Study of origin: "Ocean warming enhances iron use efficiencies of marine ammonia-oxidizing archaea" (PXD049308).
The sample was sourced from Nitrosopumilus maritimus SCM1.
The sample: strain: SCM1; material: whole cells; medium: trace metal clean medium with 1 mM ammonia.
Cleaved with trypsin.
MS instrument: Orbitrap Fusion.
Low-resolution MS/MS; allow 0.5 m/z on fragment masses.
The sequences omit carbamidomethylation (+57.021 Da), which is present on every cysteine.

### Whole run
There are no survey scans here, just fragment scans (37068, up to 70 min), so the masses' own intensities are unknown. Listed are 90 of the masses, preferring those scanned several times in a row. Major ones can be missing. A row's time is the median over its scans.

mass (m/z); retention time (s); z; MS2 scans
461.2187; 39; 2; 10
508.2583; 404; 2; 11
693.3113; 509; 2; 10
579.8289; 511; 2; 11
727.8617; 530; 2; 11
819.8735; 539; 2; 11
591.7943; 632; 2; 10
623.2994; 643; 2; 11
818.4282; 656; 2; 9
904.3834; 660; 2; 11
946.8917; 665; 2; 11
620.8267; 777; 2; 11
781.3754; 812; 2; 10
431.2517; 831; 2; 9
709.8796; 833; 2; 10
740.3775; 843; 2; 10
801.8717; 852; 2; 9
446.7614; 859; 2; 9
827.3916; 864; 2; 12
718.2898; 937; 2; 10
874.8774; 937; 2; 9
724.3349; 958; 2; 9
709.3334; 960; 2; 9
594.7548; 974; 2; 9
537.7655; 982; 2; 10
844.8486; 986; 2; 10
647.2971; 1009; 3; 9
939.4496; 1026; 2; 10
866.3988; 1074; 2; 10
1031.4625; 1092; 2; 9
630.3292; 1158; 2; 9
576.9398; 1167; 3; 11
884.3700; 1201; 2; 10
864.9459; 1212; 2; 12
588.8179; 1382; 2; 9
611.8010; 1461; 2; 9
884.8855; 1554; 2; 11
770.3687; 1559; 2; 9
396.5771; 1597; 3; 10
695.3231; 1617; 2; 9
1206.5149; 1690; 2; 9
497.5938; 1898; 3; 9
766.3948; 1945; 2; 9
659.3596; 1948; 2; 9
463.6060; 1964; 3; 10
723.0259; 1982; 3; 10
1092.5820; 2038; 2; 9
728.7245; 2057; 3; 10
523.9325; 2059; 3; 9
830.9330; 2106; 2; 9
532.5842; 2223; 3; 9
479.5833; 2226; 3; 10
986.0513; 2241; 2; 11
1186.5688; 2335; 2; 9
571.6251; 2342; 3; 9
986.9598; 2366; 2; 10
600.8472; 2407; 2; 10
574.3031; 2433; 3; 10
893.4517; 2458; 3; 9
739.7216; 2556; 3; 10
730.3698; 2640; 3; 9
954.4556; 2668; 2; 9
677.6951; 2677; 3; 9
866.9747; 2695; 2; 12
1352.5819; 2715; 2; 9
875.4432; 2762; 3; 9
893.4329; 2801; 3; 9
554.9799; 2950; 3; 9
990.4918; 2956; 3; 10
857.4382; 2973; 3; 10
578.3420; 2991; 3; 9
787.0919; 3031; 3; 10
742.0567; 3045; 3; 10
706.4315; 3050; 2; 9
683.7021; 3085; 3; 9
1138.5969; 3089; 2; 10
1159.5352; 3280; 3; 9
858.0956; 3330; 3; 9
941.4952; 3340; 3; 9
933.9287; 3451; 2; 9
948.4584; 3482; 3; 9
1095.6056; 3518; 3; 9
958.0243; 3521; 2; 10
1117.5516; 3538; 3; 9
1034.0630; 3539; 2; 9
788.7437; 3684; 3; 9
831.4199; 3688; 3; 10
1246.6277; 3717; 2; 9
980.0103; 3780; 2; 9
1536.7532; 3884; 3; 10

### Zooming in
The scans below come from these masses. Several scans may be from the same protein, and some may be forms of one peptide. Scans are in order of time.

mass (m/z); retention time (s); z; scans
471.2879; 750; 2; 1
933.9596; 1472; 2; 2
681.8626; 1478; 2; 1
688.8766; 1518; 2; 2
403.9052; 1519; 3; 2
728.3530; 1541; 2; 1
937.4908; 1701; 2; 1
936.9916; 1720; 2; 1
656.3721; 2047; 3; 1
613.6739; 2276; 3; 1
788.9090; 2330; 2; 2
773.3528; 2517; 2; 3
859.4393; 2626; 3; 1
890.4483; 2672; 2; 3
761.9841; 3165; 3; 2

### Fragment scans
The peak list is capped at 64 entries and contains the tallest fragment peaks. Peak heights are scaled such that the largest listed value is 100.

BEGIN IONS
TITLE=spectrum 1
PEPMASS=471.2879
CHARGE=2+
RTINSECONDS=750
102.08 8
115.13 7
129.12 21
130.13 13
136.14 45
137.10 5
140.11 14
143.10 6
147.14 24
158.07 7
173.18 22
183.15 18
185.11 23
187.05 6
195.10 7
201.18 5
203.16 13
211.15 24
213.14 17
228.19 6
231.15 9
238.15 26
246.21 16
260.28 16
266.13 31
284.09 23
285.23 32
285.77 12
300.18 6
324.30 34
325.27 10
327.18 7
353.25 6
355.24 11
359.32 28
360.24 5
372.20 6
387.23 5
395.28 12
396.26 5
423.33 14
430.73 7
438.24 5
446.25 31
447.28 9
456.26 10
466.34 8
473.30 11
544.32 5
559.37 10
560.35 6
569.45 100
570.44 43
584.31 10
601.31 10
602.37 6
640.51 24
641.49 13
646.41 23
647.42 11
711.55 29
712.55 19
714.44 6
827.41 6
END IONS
Ranking:
1. ETAAPIIVK (confident)
Peaks accounted for: 147.14 (y1), 246.21 (y2), 359.32 (y3), 569.45 (y5), 285.23 (y5²⁺), 640.51 (y6), 711.55 (y7), 231.15 (b2), 129.12 (y1-H2O), 228.19 (y2-H2O), 213.14 (b2-H2O), 284.09 (b3-H2O), 355.24 (b4-H2O), 102.08 (a1), 203.16 (a2), 360.24 (y3 iso1), 570.44 (y5 iso1), 641.49 (y6 iso1)

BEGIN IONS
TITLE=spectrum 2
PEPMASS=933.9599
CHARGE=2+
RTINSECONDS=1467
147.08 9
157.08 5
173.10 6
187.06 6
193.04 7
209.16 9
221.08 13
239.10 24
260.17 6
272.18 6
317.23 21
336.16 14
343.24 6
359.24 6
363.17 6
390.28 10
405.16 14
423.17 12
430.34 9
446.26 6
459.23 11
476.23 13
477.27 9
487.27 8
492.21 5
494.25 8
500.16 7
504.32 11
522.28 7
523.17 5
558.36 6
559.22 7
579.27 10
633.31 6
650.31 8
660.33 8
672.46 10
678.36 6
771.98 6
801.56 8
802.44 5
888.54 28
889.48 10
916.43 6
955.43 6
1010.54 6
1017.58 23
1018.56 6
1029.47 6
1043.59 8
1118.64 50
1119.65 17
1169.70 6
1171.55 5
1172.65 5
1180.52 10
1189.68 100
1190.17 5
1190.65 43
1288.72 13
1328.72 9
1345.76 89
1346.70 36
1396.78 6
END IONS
Ranking:
1. GYDSVGVATESENQIGLK (confident)
Peaks accounted for: 147.08 (y1), 260.17 (y2), 317.23 (y3), 430.34 (y4), 558.36 (y5), 672.46 (y6), 801.56 (y7), 888.54 (y8), 1017.58 (y9), 1118.64 (y10), 1189.68 (y11), 1288.72 (y12), 1345.76 (y13), 221.08 (b2), 336.16 (b3), 423.17 (b4), 522.28 (b5), 579.27 (b6), 678.36 (b7), 1171.55 (y11-H2O), 1172.65 (y11-NH3), 1328.72 (y13-NH3), 405.16 (b4-H2O), 504.32 (b5-H2O), 660.33 (b7-H2O), 193.04 (a2), 494.25 (a5), 650.31 (a7), 889.48 (y8 iso1), 1018.56 (y9 iso1), 1119.65 (y10 iso1), 1346.70 (y13 iso1)

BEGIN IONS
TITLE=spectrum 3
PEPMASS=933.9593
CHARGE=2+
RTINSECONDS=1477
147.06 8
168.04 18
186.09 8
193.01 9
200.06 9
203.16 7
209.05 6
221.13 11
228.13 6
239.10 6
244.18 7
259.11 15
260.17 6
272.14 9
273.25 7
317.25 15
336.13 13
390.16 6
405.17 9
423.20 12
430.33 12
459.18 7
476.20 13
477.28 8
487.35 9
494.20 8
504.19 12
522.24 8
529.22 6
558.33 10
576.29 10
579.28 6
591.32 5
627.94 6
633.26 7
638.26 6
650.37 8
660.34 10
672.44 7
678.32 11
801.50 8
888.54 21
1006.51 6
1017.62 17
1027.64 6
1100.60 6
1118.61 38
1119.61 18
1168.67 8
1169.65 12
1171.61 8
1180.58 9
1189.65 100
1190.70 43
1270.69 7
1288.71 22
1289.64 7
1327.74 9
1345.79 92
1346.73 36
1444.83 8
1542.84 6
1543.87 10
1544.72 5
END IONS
The same precursor as scan 2 and at about the same time. Shared peaks include that scan's y6, y7, y8, y9, y10, y11, y12 and y13.
Ranking:
1. GYDSVGVATESENQIGLK (confident)
Peaks accounted for: 147.06 (y1), 317.25 (y3), 430.33 (y4), 558.33 (y5), 672.44 (y6), 801.50 (y7), 888.54 (y8), 1017.62 (y9), 1118.61 (y10), 1189.65 (y11), 1288.71 (y12), 1345.79 (y13), 1444.83 (y14), 221.13 (b2), 336.13 (b3), 423.20 (b4), 522.24 (b5), 579.28 (b6), 678.32 (b7), 1100.60 (y10-H2O), 1171.61 (y11-H2O), 1270.69 (y12-H2O), 1327.74 (y13-H2O), 203.16 (b2-H2O), 405.17 (b4-H2O), 504.19 (b5-H2O), 660.34 (b7-H2O), 193.01 (a2), 494.20 (a5), 650.37 (a7), 1119.61 (y10 iso1), 1190.70 (y11 iso1), 1289.64 (y12 iso1), 1346.73 (y13 iso1)

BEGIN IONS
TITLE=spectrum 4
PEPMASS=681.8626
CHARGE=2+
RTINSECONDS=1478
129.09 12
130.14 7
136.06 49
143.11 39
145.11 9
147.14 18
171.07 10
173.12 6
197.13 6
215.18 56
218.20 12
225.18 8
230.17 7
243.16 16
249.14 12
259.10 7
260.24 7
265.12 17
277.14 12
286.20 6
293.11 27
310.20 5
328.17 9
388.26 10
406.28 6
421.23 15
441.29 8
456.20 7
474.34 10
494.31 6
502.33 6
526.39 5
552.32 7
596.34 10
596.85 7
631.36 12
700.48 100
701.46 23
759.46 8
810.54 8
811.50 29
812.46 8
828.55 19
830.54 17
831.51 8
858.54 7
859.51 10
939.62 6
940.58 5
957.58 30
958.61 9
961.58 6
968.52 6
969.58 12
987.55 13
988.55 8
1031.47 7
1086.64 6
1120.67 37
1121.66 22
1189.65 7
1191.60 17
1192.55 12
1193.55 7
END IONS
Ranking:
1. EIYEQPETILK (confident)
Peaks accounted for: 147.14 (y1), 260.24 (y2), 474.34 (y4), 700.48 (y6), 828.55 (y7), 957.58 (y8), 1120.67 (y9), 243.16 (b2), 406.28 (b3), 129.09 (y1-H2O), 810.54 (y7-H2O), 811.50 (y7-NH3), 939.62 (y8-H2O), 225.18 (b2-H2O), 388.26 (b3-H2O), 1086.64 (b9-NH3), 215.18 (a2), 136.06 (Imm-Y), 701.46 (y6 iso1), 812.46 (y7-NH3 iso1), 958.61 (y8 iso1), 1121.66 (y9 iso1)

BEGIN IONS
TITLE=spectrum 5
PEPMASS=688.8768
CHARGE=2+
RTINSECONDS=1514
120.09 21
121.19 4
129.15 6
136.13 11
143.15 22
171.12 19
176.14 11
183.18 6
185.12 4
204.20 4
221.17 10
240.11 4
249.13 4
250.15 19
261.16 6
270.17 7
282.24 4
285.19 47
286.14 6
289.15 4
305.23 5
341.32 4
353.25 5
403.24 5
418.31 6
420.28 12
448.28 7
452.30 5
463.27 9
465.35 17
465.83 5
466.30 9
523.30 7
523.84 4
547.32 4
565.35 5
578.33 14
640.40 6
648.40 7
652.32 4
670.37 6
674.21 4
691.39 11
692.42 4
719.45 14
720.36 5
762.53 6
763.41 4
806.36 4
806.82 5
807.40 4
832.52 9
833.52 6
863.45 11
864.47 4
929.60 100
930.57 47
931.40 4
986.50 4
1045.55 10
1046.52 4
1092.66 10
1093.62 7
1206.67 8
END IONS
Ranking:
1. GINYPIATESALK (confident)
Peaks accounted for: 418.31 (y4), 547.32 (y5), 648.40 (y6), 719.45 (y7), 832.52 (y8), 929.60 (y9), 465.35 (y9²⁺), 1092.66 (y10), 1206.67 (y11), 171.12 (b2), 285.19 (b3), 448.28 (b4), 1046.52 (b10), 129.15 (y1-H2O), 640.40 (b6-H2O), 143.15 (a2), 420.28 (a4), 136.13 (Imm-Y), 720.36 (y7 iso1), 833.52 (y8 iso1), 930.57 (y9 iso1), 1093.62 (y10 iso1)

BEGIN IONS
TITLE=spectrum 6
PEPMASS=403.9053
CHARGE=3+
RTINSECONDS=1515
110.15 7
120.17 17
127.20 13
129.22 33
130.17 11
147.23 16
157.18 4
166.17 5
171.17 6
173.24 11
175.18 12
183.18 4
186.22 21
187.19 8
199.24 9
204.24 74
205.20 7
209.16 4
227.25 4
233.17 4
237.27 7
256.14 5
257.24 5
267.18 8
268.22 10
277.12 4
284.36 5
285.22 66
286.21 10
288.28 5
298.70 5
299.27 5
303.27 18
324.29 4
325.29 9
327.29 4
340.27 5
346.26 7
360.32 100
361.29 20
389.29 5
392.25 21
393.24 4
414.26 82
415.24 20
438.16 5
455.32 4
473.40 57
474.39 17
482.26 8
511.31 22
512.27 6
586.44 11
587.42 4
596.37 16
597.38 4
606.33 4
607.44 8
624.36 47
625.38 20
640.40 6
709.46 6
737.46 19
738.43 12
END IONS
Ranking:
1. FHEPLIIGVGK (confident)
Peaks accounted for: 147.23 (y1), 204.24 (y2), 303.27 (y3), 360.32 (y4), 473.40 (y5), 237.27 (y5²⁺), 586.44 (y6), 285.22 (b2), 414.26 (b3), 511.31 (b4), 256.14 (b4²⁺), 624.36 (b5), 737.46 (b6), 129.22 (y1-H2O), 186.22 (y2-H2O), 267.18 (b2-H2O), 606.33 (b5-H2O), 257.24 (a2), 110.15 (Imm-H), 120.17 (Imm-F), 361.29 (y4 iso1), 415.24 (b3 iso1), 474.39 (y5 iso1), 512.27 (b4 iso1), 587.42 (y6 iso1), 625.38 (b5 iso1)

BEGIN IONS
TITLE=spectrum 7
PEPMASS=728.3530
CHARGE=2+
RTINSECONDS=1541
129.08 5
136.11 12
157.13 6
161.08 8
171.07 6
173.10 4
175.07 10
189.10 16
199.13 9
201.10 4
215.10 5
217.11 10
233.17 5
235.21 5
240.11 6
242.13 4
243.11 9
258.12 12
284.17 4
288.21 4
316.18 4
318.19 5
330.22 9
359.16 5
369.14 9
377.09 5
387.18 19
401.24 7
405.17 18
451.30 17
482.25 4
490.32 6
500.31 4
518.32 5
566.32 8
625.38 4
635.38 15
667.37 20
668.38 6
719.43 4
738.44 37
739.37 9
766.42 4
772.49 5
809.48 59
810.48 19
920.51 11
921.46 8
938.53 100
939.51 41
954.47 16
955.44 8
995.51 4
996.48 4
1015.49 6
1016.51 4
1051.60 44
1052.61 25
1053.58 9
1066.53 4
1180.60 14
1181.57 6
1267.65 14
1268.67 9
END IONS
Ranking:
1. TSSEIEAATDYIR (confident)
Peaks accounted for: 175.07 (y1), 288.21 (y2), 451.30 (y3), 566.32 (y4), 667.37 (y5), 738.44 (y6), 809.48 (y7), 938.53 (y8), 1051.60 (y9), 1180.60 (y10), 1267.65 (y11), 189.10 (b2), 405.17 (b4), 518.32 (b5), 157.13 (y1-H2O), 920.51 (y8-H2O), 625.38 (y11-H2O²⁺), 171.07 (b2-H2O), 258.12 (b3-H2O), 387.18 (b4-H2O), 500.31 (b5-H2O), 161.08 (a2), 490.32 (a5), 719.43 (precursor-H2O²⁺), 136.11 (Imm-Y), 668.38 (y5 iso1), 739.37 (y6 iso1), 810.48 (y7 iso1), 939.51 (y8 iso1), 1052.61 (y9 iso1), 1181.57 (y10 iso1), 1268.67 (y11 iso1)

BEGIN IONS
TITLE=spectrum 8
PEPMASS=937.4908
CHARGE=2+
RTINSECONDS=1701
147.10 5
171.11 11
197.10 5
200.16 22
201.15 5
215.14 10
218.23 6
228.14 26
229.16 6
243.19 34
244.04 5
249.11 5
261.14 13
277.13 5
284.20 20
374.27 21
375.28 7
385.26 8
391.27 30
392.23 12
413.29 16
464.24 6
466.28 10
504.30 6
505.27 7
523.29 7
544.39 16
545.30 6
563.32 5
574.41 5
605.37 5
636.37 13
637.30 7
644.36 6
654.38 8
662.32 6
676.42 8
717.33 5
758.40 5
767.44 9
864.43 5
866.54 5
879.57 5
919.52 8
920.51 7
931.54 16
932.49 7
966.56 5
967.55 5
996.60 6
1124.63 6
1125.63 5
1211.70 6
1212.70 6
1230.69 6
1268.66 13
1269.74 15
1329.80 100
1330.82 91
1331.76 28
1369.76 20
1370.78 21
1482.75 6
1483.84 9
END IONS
Ranking:
1. NIYITGSGTSYNSALIAK picked at isotope +1 (confident)
Peaks accounted for: 147.10 (y1), 218.23 (y2), 879.57 (y8), 1124.63 (y11), 1211.70 (y12), 1268.66 (y13), 1369.76 (y14), 1482.75 (y15), 228.14 (b2), 391.27 (b3), 504.30 (b4), 605.37 (b5), 662.32 (b6), 676.42 (y14-H2O²⁺), 374.27 (b3-NH3), 644.36 (b6-H2O), 200.16 (a2 or y2-H2O), 375.28 (b3-NH3 iso1), 1125.63 (y11 iso1), 1212.70 (y12 iso1), 1370.78 (y14 iso1)

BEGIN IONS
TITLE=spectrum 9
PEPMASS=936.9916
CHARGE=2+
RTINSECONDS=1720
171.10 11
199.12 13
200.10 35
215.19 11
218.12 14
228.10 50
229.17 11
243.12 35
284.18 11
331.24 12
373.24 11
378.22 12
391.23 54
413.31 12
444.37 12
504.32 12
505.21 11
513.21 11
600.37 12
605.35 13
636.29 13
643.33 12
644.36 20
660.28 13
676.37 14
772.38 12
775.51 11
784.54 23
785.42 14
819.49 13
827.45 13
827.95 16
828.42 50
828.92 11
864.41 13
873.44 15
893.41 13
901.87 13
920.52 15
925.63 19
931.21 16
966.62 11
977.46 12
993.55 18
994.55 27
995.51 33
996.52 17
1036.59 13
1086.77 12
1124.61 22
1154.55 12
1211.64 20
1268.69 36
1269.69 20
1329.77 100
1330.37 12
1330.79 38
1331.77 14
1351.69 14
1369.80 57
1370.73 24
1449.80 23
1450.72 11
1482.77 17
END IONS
Ranking:
1. NIYITGSGTSYNSALIAK (confident)
Peaks accounted for: 218.12 (y2), 331.24 (y3), 444.37 (y4), 966.62 (y9), 1124.61 (y11), 1211.64 (y12), 1268.69 (y13), 1369.80 (y14), 1482.77 (y15), 228.10 (b2), 391.23 (b3), 504.32 (b4), 605.35 (b5), 994.55 (b10), 1351.69 (y14-H2O), 373.24 (b3-H2O), 644.36 (b6-H2O), 977.46 (b10-NH3), 200.10 (a2), 1269.69 (y13 iso1), 1370.73 (y14 iso1)

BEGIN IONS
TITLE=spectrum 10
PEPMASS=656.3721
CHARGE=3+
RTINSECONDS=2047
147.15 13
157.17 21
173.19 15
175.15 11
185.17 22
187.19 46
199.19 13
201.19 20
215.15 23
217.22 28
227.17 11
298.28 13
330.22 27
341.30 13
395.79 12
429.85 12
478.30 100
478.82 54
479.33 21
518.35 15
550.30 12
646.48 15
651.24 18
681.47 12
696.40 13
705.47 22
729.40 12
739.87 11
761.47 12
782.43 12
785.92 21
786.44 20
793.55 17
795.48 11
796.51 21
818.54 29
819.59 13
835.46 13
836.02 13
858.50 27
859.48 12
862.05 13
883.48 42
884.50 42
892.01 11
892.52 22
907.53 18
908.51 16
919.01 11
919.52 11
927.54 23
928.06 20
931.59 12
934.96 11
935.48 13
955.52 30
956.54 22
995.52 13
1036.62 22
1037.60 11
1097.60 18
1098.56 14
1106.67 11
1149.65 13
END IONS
Ranking:
1. IAIVHNGIIENFEELKK (confident)
Peaks accounted for: 147.15 (y1), 646.48 (y5), 793.55 (y6), 907.53 (y7), 1036.62 (y8), 1149.65 (y9), 478.82 (y12³⁺), 785.92 (y13²⁺), 835.46 (y14²⁺), 892.01 (y15²⁺), 927.54 (y16²⁺), 185.17 (b2), 298.28 (b3), 705.47 (b7), 818.54 (b8), 931.59 (b9), 157.17 (a2), 883.48 (y15-H2O²⁺ or y15-NH3²⁺), 819.59 (b8 iso1), 1037.60 (y8 iso1)

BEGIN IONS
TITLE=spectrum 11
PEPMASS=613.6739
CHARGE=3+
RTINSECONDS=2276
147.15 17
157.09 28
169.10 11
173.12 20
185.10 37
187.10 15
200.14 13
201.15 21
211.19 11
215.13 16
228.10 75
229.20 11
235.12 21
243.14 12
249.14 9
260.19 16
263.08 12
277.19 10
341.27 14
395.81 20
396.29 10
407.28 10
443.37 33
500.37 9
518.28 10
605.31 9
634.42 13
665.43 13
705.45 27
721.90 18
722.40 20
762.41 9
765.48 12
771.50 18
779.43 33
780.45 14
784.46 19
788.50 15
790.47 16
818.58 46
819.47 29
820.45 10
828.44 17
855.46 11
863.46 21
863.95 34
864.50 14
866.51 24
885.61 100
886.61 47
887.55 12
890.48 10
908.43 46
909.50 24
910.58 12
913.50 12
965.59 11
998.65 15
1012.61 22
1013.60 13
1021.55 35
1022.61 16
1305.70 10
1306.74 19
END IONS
Against scan 10, this peptide measures about 128.09 Da lighter. Shared peaks include scan 10's b2, b7, b8 and y1. Shifted by that mass: that scan's y5 to 518.28 (y4 here), y6 to 665.43 (y5 here), y7 to 779.43 (y6 here), y8 to 908.43 (y7 here), y9 to 1021.55 (y8 here).
Ranking:
1. IAIVHNGIIENFEELK (confident)
Peaks accounted for: 147.15 (y1), 260.19 (y2), 518.28 (y4), 665.43 (y5), 779.43 (y6), 908.43 (y7), 1021.55 (y8), 1305.70 (y11), 721.90 (y12²⁺), 771.50 (y13²⁺), 828.44 (y14²⁺), 863.95 (y15²⁺), 185.10 (b2), 705.45 (b7), 818.58 (b8), 790.47 (b14²⁺), 890.48 (y7-H2O), 157.09 (a2), 762.41 (y6-NH3 or y13-H2O²⁺), 780.45 (y6 iso1), 819.47 (b8 iso1), 909.50 (y7 iso1), 1022.61 (y8 iso1)

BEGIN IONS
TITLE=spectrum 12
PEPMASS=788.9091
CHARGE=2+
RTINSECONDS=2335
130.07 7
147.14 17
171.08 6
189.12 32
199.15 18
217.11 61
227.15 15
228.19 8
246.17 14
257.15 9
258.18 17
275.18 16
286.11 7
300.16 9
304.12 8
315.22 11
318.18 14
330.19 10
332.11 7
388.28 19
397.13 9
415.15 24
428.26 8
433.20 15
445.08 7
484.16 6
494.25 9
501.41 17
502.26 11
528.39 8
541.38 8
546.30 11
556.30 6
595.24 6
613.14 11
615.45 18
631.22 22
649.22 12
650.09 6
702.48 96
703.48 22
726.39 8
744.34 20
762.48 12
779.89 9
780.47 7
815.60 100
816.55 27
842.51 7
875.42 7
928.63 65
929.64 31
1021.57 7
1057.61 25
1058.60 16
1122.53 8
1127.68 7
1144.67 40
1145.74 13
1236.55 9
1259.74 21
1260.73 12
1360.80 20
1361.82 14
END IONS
Ranking:
1. SETDSEIISNLLQK (confident)
Peaks accounted for: 147.14 (y1), 275.18 (y2), 388.28 (y3), 501.41 (y4), 615.45 (y5), 702.48 (y6), 815.60 (y7), 928.63 (y8), 1057.61 (y9), 1144.67 (y10), 1259.74 (y11), 1360.80 (y12), 217.11 (b2), 318.18 (b3), 433.20 (b4), 649.22 (b6), 762.48 (b7), 875.42 (b8), 130.07 (y1-NH3), 257.15 (y2-H2O), 258.18 (y2-NH3), 1127.68 (y10-NH3), 199.15 (b2-H2O), 300.16 (b3-H2O), 415.15 (b4-H2O), 631.22 (b6-H2O), 744.34 (b7-H2O), 189.12 (a2), 779.89 (precursor-H2O²⁺), 650.09 (b6 iso1), 703.48 (y6 iso1), 816.55 (y7 iso1), 929.64 (y8 iso1), 1058.60 (y9 iso1), 1145.74 (y10 iso1), 1260.73 (y11 iso1), 1361.82 (y12 iso1)

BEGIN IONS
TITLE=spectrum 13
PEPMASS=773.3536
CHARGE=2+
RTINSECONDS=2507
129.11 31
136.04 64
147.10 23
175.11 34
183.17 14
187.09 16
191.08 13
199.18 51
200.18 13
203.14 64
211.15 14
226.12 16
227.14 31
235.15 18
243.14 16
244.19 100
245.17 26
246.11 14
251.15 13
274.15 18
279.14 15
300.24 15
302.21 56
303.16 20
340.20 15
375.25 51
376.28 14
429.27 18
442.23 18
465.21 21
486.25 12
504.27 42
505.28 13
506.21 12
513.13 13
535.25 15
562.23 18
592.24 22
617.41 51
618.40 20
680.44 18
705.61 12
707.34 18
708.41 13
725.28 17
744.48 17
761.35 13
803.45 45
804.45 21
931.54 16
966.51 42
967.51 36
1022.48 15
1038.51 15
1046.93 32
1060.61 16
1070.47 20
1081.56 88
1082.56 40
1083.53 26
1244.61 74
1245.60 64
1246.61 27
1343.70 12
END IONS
Ranking:
1. SDVYDYWIEMPK (confident)
Peaks accounted for: 147.10 (y1), 244.19 (y2), 375.25 (y3), 504.27 (y4), 617.41 (y5), 803.45 (y6), 966.51 (y7), 1081.56 (y8), 1244.61 (y9), 1343.70 (y10), 203.14 (b2), 302.21 (b3), 465.21 (b4), 129.11 (y1-H2O), 226.12 (y2-H2O), 227.14 (y2-NH3), 486.25 (y4-H2O), 562.23 (b5-H2O), 725.28 (b6-H2O), 175.11 (a2), 274.15 (a3), 136.04 (Imm-Y), 376.28 (y3 iso1), 505.28 (y4 iso1), 618.40 (y5 iso1), 804.45 (y6 iso1), 1082.56 (y8 iso1), 1245.60 (y9 iso1)

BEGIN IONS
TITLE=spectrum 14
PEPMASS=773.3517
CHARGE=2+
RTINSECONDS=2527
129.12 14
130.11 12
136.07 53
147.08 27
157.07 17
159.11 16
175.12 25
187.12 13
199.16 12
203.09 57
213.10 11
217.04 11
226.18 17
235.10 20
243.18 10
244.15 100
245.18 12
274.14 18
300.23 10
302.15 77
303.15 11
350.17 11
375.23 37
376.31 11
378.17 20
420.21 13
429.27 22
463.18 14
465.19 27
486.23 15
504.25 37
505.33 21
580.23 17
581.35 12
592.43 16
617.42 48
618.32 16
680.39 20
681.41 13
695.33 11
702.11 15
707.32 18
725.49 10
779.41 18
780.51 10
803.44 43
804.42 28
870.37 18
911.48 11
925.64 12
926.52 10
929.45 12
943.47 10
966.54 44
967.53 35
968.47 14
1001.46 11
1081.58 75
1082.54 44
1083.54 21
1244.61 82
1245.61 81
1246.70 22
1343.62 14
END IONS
Same precursor as scan 13 and at about the same time. Recurring here: scan 13's y3, y4, y5, y6, y7, y8, y9 and y10.
Ranking:
1. SDVYDYWIEMPK (confident)
Peaks accounted for: 147.08 (y1), 244.15 (y2), 375.23 (y3), 504.25 (y4), 617.42 (y5), 803.44 (y6), 966.54 (y7), 1081.58 (y8), 1244.61 (y9), 1343.62 (y10), 203.09 (b2), 302.15 (b3), 465.19 (b4), 580.23 (b5), 929.45 (b7), 129.12 (y1-H2O), 226.18 (y2-H2O), 486.23 (y4-H2O), 175.12 (a2), 274.14 (a3), 136.07 (Imm-Y), 159.11 (Imm-W), 376.31 (y3 iso1), 618.32 (y5 iso1), 804.42 (y6 iso1), 1082.54 (y8 iso1)

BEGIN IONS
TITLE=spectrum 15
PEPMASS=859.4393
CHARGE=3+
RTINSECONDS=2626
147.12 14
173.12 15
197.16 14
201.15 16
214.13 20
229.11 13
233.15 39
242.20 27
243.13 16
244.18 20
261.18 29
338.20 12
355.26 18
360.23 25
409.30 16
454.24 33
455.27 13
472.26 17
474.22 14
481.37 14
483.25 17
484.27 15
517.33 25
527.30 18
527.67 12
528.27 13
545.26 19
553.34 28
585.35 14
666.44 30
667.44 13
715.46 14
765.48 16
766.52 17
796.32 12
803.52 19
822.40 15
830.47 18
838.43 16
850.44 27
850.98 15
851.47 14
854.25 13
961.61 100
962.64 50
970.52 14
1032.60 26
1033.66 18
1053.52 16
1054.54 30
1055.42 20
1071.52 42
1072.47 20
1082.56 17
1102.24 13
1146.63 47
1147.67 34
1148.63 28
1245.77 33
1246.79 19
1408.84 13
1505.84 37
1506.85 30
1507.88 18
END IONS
Ranking:
1. QLIEACNNQPYVNAPVVLVFCK (confident)
Peaks accounted for: 147.12 (y1), 454.24 (y3), 553.34 (y4), 666.44 (y5), 765.48 (y6), 961.61 (y8), 481.37 (y8²⁺), 1032.60 (y9), 1146.63 (y10), 1245.77 (y11), 1408.84 (y12), 1505.84 (y13), 242.20 (b2), 355.26 (b3), 715.46 (b6), 1071.52 (b9), 338.20 (b3-NH3), 1053.52 (b9-H2O), 1054.54 (b9-NH3), 214.13 (a2), 455.27 (y3 iso1), 667.44 (y5 iso1), 962.64 (y8 iso1), 1033.66 (y9 iso1), 1055.42 (b9-NH3 iso1), 1072.47 (b9 iso1), 1147.67 (y10 iso1), 1246.79 (y11 iso1), 1506.85 (y13 iso1)

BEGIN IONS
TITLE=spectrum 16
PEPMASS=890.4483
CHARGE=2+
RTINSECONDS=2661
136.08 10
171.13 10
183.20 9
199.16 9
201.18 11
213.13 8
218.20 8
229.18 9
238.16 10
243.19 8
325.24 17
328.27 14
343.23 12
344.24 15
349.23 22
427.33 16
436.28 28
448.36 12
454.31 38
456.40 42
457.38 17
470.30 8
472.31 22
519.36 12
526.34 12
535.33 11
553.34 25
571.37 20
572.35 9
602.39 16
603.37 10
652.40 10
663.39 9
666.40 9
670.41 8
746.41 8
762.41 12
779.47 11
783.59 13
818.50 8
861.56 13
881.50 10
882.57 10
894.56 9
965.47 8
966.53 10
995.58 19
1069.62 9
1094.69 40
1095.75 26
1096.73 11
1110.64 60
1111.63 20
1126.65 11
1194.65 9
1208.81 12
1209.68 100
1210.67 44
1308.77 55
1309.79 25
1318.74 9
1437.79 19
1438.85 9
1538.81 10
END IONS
Ranking:
1. SGPTEVVDTDLFAVMAK (confident)
Peaks accounted for: 218.20 (y2), 349.23 (y3), 448.36 (y4), 519.36 (y5), 666.40 (y6), 779.47 (y7), 894.56 (y8), 995.58 (y9), 1110.64 (y10), 1209.68 (y11), 1308.77 (y12), 1437.79 (y13), 1538.81 (y14), 818.50 (y15²⁺), 343.23 (b4), 472.31 (b5), 571.37 (b6), 670.41 (b7), 201.18 (y2-NH3), 762.41 (y7-NH3), 325.24 (b4-H2O), 454.31 (b5-H2O), 553.34 (b6-H2O), 652.40 (b7-H2O), 881.50 (precursor-H2O²⁺), 572.35 (b6 iso1), 1111.63 (y10 iso1), 1210.67 (y11 iso1), 1309.79 (y12 iso1), 1438.85 (y13 iso1)

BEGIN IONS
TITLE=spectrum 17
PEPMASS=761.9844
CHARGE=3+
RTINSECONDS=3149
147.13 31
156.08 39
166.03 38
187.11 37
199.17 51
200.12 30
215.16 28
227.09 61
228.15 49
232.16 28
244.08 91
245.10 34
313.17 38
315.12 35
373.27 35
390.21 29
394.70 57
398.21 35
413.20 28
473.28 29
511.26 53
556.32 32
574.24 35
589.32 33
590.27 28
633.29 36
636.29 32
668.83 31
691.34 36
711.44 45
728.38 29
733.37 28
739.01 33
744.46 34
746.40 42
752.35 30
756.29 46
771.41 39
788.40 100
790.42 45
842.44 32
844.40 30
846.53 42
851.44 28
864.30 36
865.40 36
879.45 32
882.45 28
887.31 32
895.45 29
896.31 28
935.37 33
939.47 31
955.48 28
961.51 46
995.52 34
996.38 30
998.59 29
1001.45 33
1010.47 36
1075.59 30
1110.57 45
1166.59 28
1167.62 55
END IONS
Ranking: not identified

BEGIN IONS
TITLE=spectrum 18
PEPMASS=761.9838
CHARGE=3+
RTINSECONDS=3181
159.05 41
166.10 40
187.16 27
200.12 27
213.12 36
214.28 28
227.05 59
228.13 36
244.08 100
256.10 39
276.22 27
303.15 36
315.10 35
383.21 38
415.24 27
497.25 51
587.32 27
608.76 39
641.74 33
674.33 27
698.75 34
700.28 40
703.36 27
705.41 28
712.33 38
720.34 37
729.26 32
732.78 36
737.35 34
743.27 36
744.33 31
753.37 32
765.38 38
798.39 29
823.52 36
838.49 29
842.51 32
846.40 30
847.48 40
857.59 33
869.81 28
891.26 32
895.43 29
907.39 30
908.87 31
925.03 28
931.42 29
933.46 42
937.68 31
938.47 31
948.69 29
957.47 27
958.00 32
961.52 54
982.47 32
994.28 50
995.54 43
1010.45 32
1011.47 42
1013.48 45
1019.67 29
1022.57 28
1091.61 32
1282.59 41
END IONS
Ranking: none found

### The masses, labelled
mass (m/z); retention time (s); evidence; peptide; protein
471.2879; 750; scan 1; ETAAPIIVK; Glutamine--fructose-6-phosphate aminotransferase [isomerizing] (A9A435)
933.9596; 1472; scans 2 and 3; GYDSVGVATESENQIGLK; Glutamine--fructose-6-phosphate aminotransferase [isomerizing] (A9A435)
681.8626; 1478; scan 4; EIYEQPETILK; Glutamine--fructose-6-phosphate aminotransferase [isomerizing] (A9A435)
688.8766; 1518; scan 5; GINYPIATESALK; Glutamine--fructose-6-phosphate aminotransferase [isomerizing] (A9A435)
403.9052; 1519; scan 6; FHEPLIIGVGK; Glutamine--fructose-6-phosphate aminotransferase [isomerizing] (A9A435)
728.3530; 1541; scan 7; TSSEIEAATDYIR; Glutamine--fructose-6-phosphate aminotransferase [isomerizing] (A9A435)
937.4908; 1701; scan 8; NIYITGSGTSYNSALIAK picked at isotope +1; Glutamine--fructose-6-phosphate aminotransferase [isomerizing] (A9A435)
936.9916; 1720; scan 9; NIYITGSGTSYNSALIAK; Glutamine--fructose-6-phosphate aminotransferase [isomerizing] (A9A435)
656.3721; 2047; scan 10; IAIVHNGIIENFEELKK; Glutamine--fructose-6-phosphate aminotransferase [isomerizing] (A9A435)
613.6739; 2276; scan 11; IAIVHNGIIENFEELK; Glutamine--fructose-6-phosphate aminotransferase [isomerizing] (A9A435)
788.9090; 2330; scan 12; SETDSEIISNLLQK; Glutamine--fructose-6-phosphate aminotransferase [isomerizing] (A9A435)
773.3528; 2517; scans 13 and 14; SDVYDYWIEMPK; Glutamine--fructose-6-phosphate aminotransferase [isomerizing] (A9A435)
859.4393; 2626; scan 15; QLIEACNNQPYVNAPVVLVFCK; Nitroreductase (A9A4B6)
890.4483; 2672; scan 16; SGPTEVVDTDLFAVMAK; Nitroreductase (A9A4B6)
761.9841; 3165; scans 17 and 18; unknown; -

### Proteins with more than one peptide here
- Scans 1, 2, 3, 4, 5, 6, 7, 8, 9, 10, 11, 12, 13 and 14: 11 peptides of Glutamine--fructose-6-phosphate aminotransferase [isomerizing] (Nmar_0323, A9A435). These scans cover residues 11-19, 28-45, 95-111, 122-135, 174-184, 255-265, 270-282, 286-303, 455-467 and 533-544 of its 586 residues.
- Scans 15 and 16: 2 peptides of Nitroreductase (Nmar_0709, A9A4B6). These scans cover residues 39-55 and 104-125 of its 215 residues.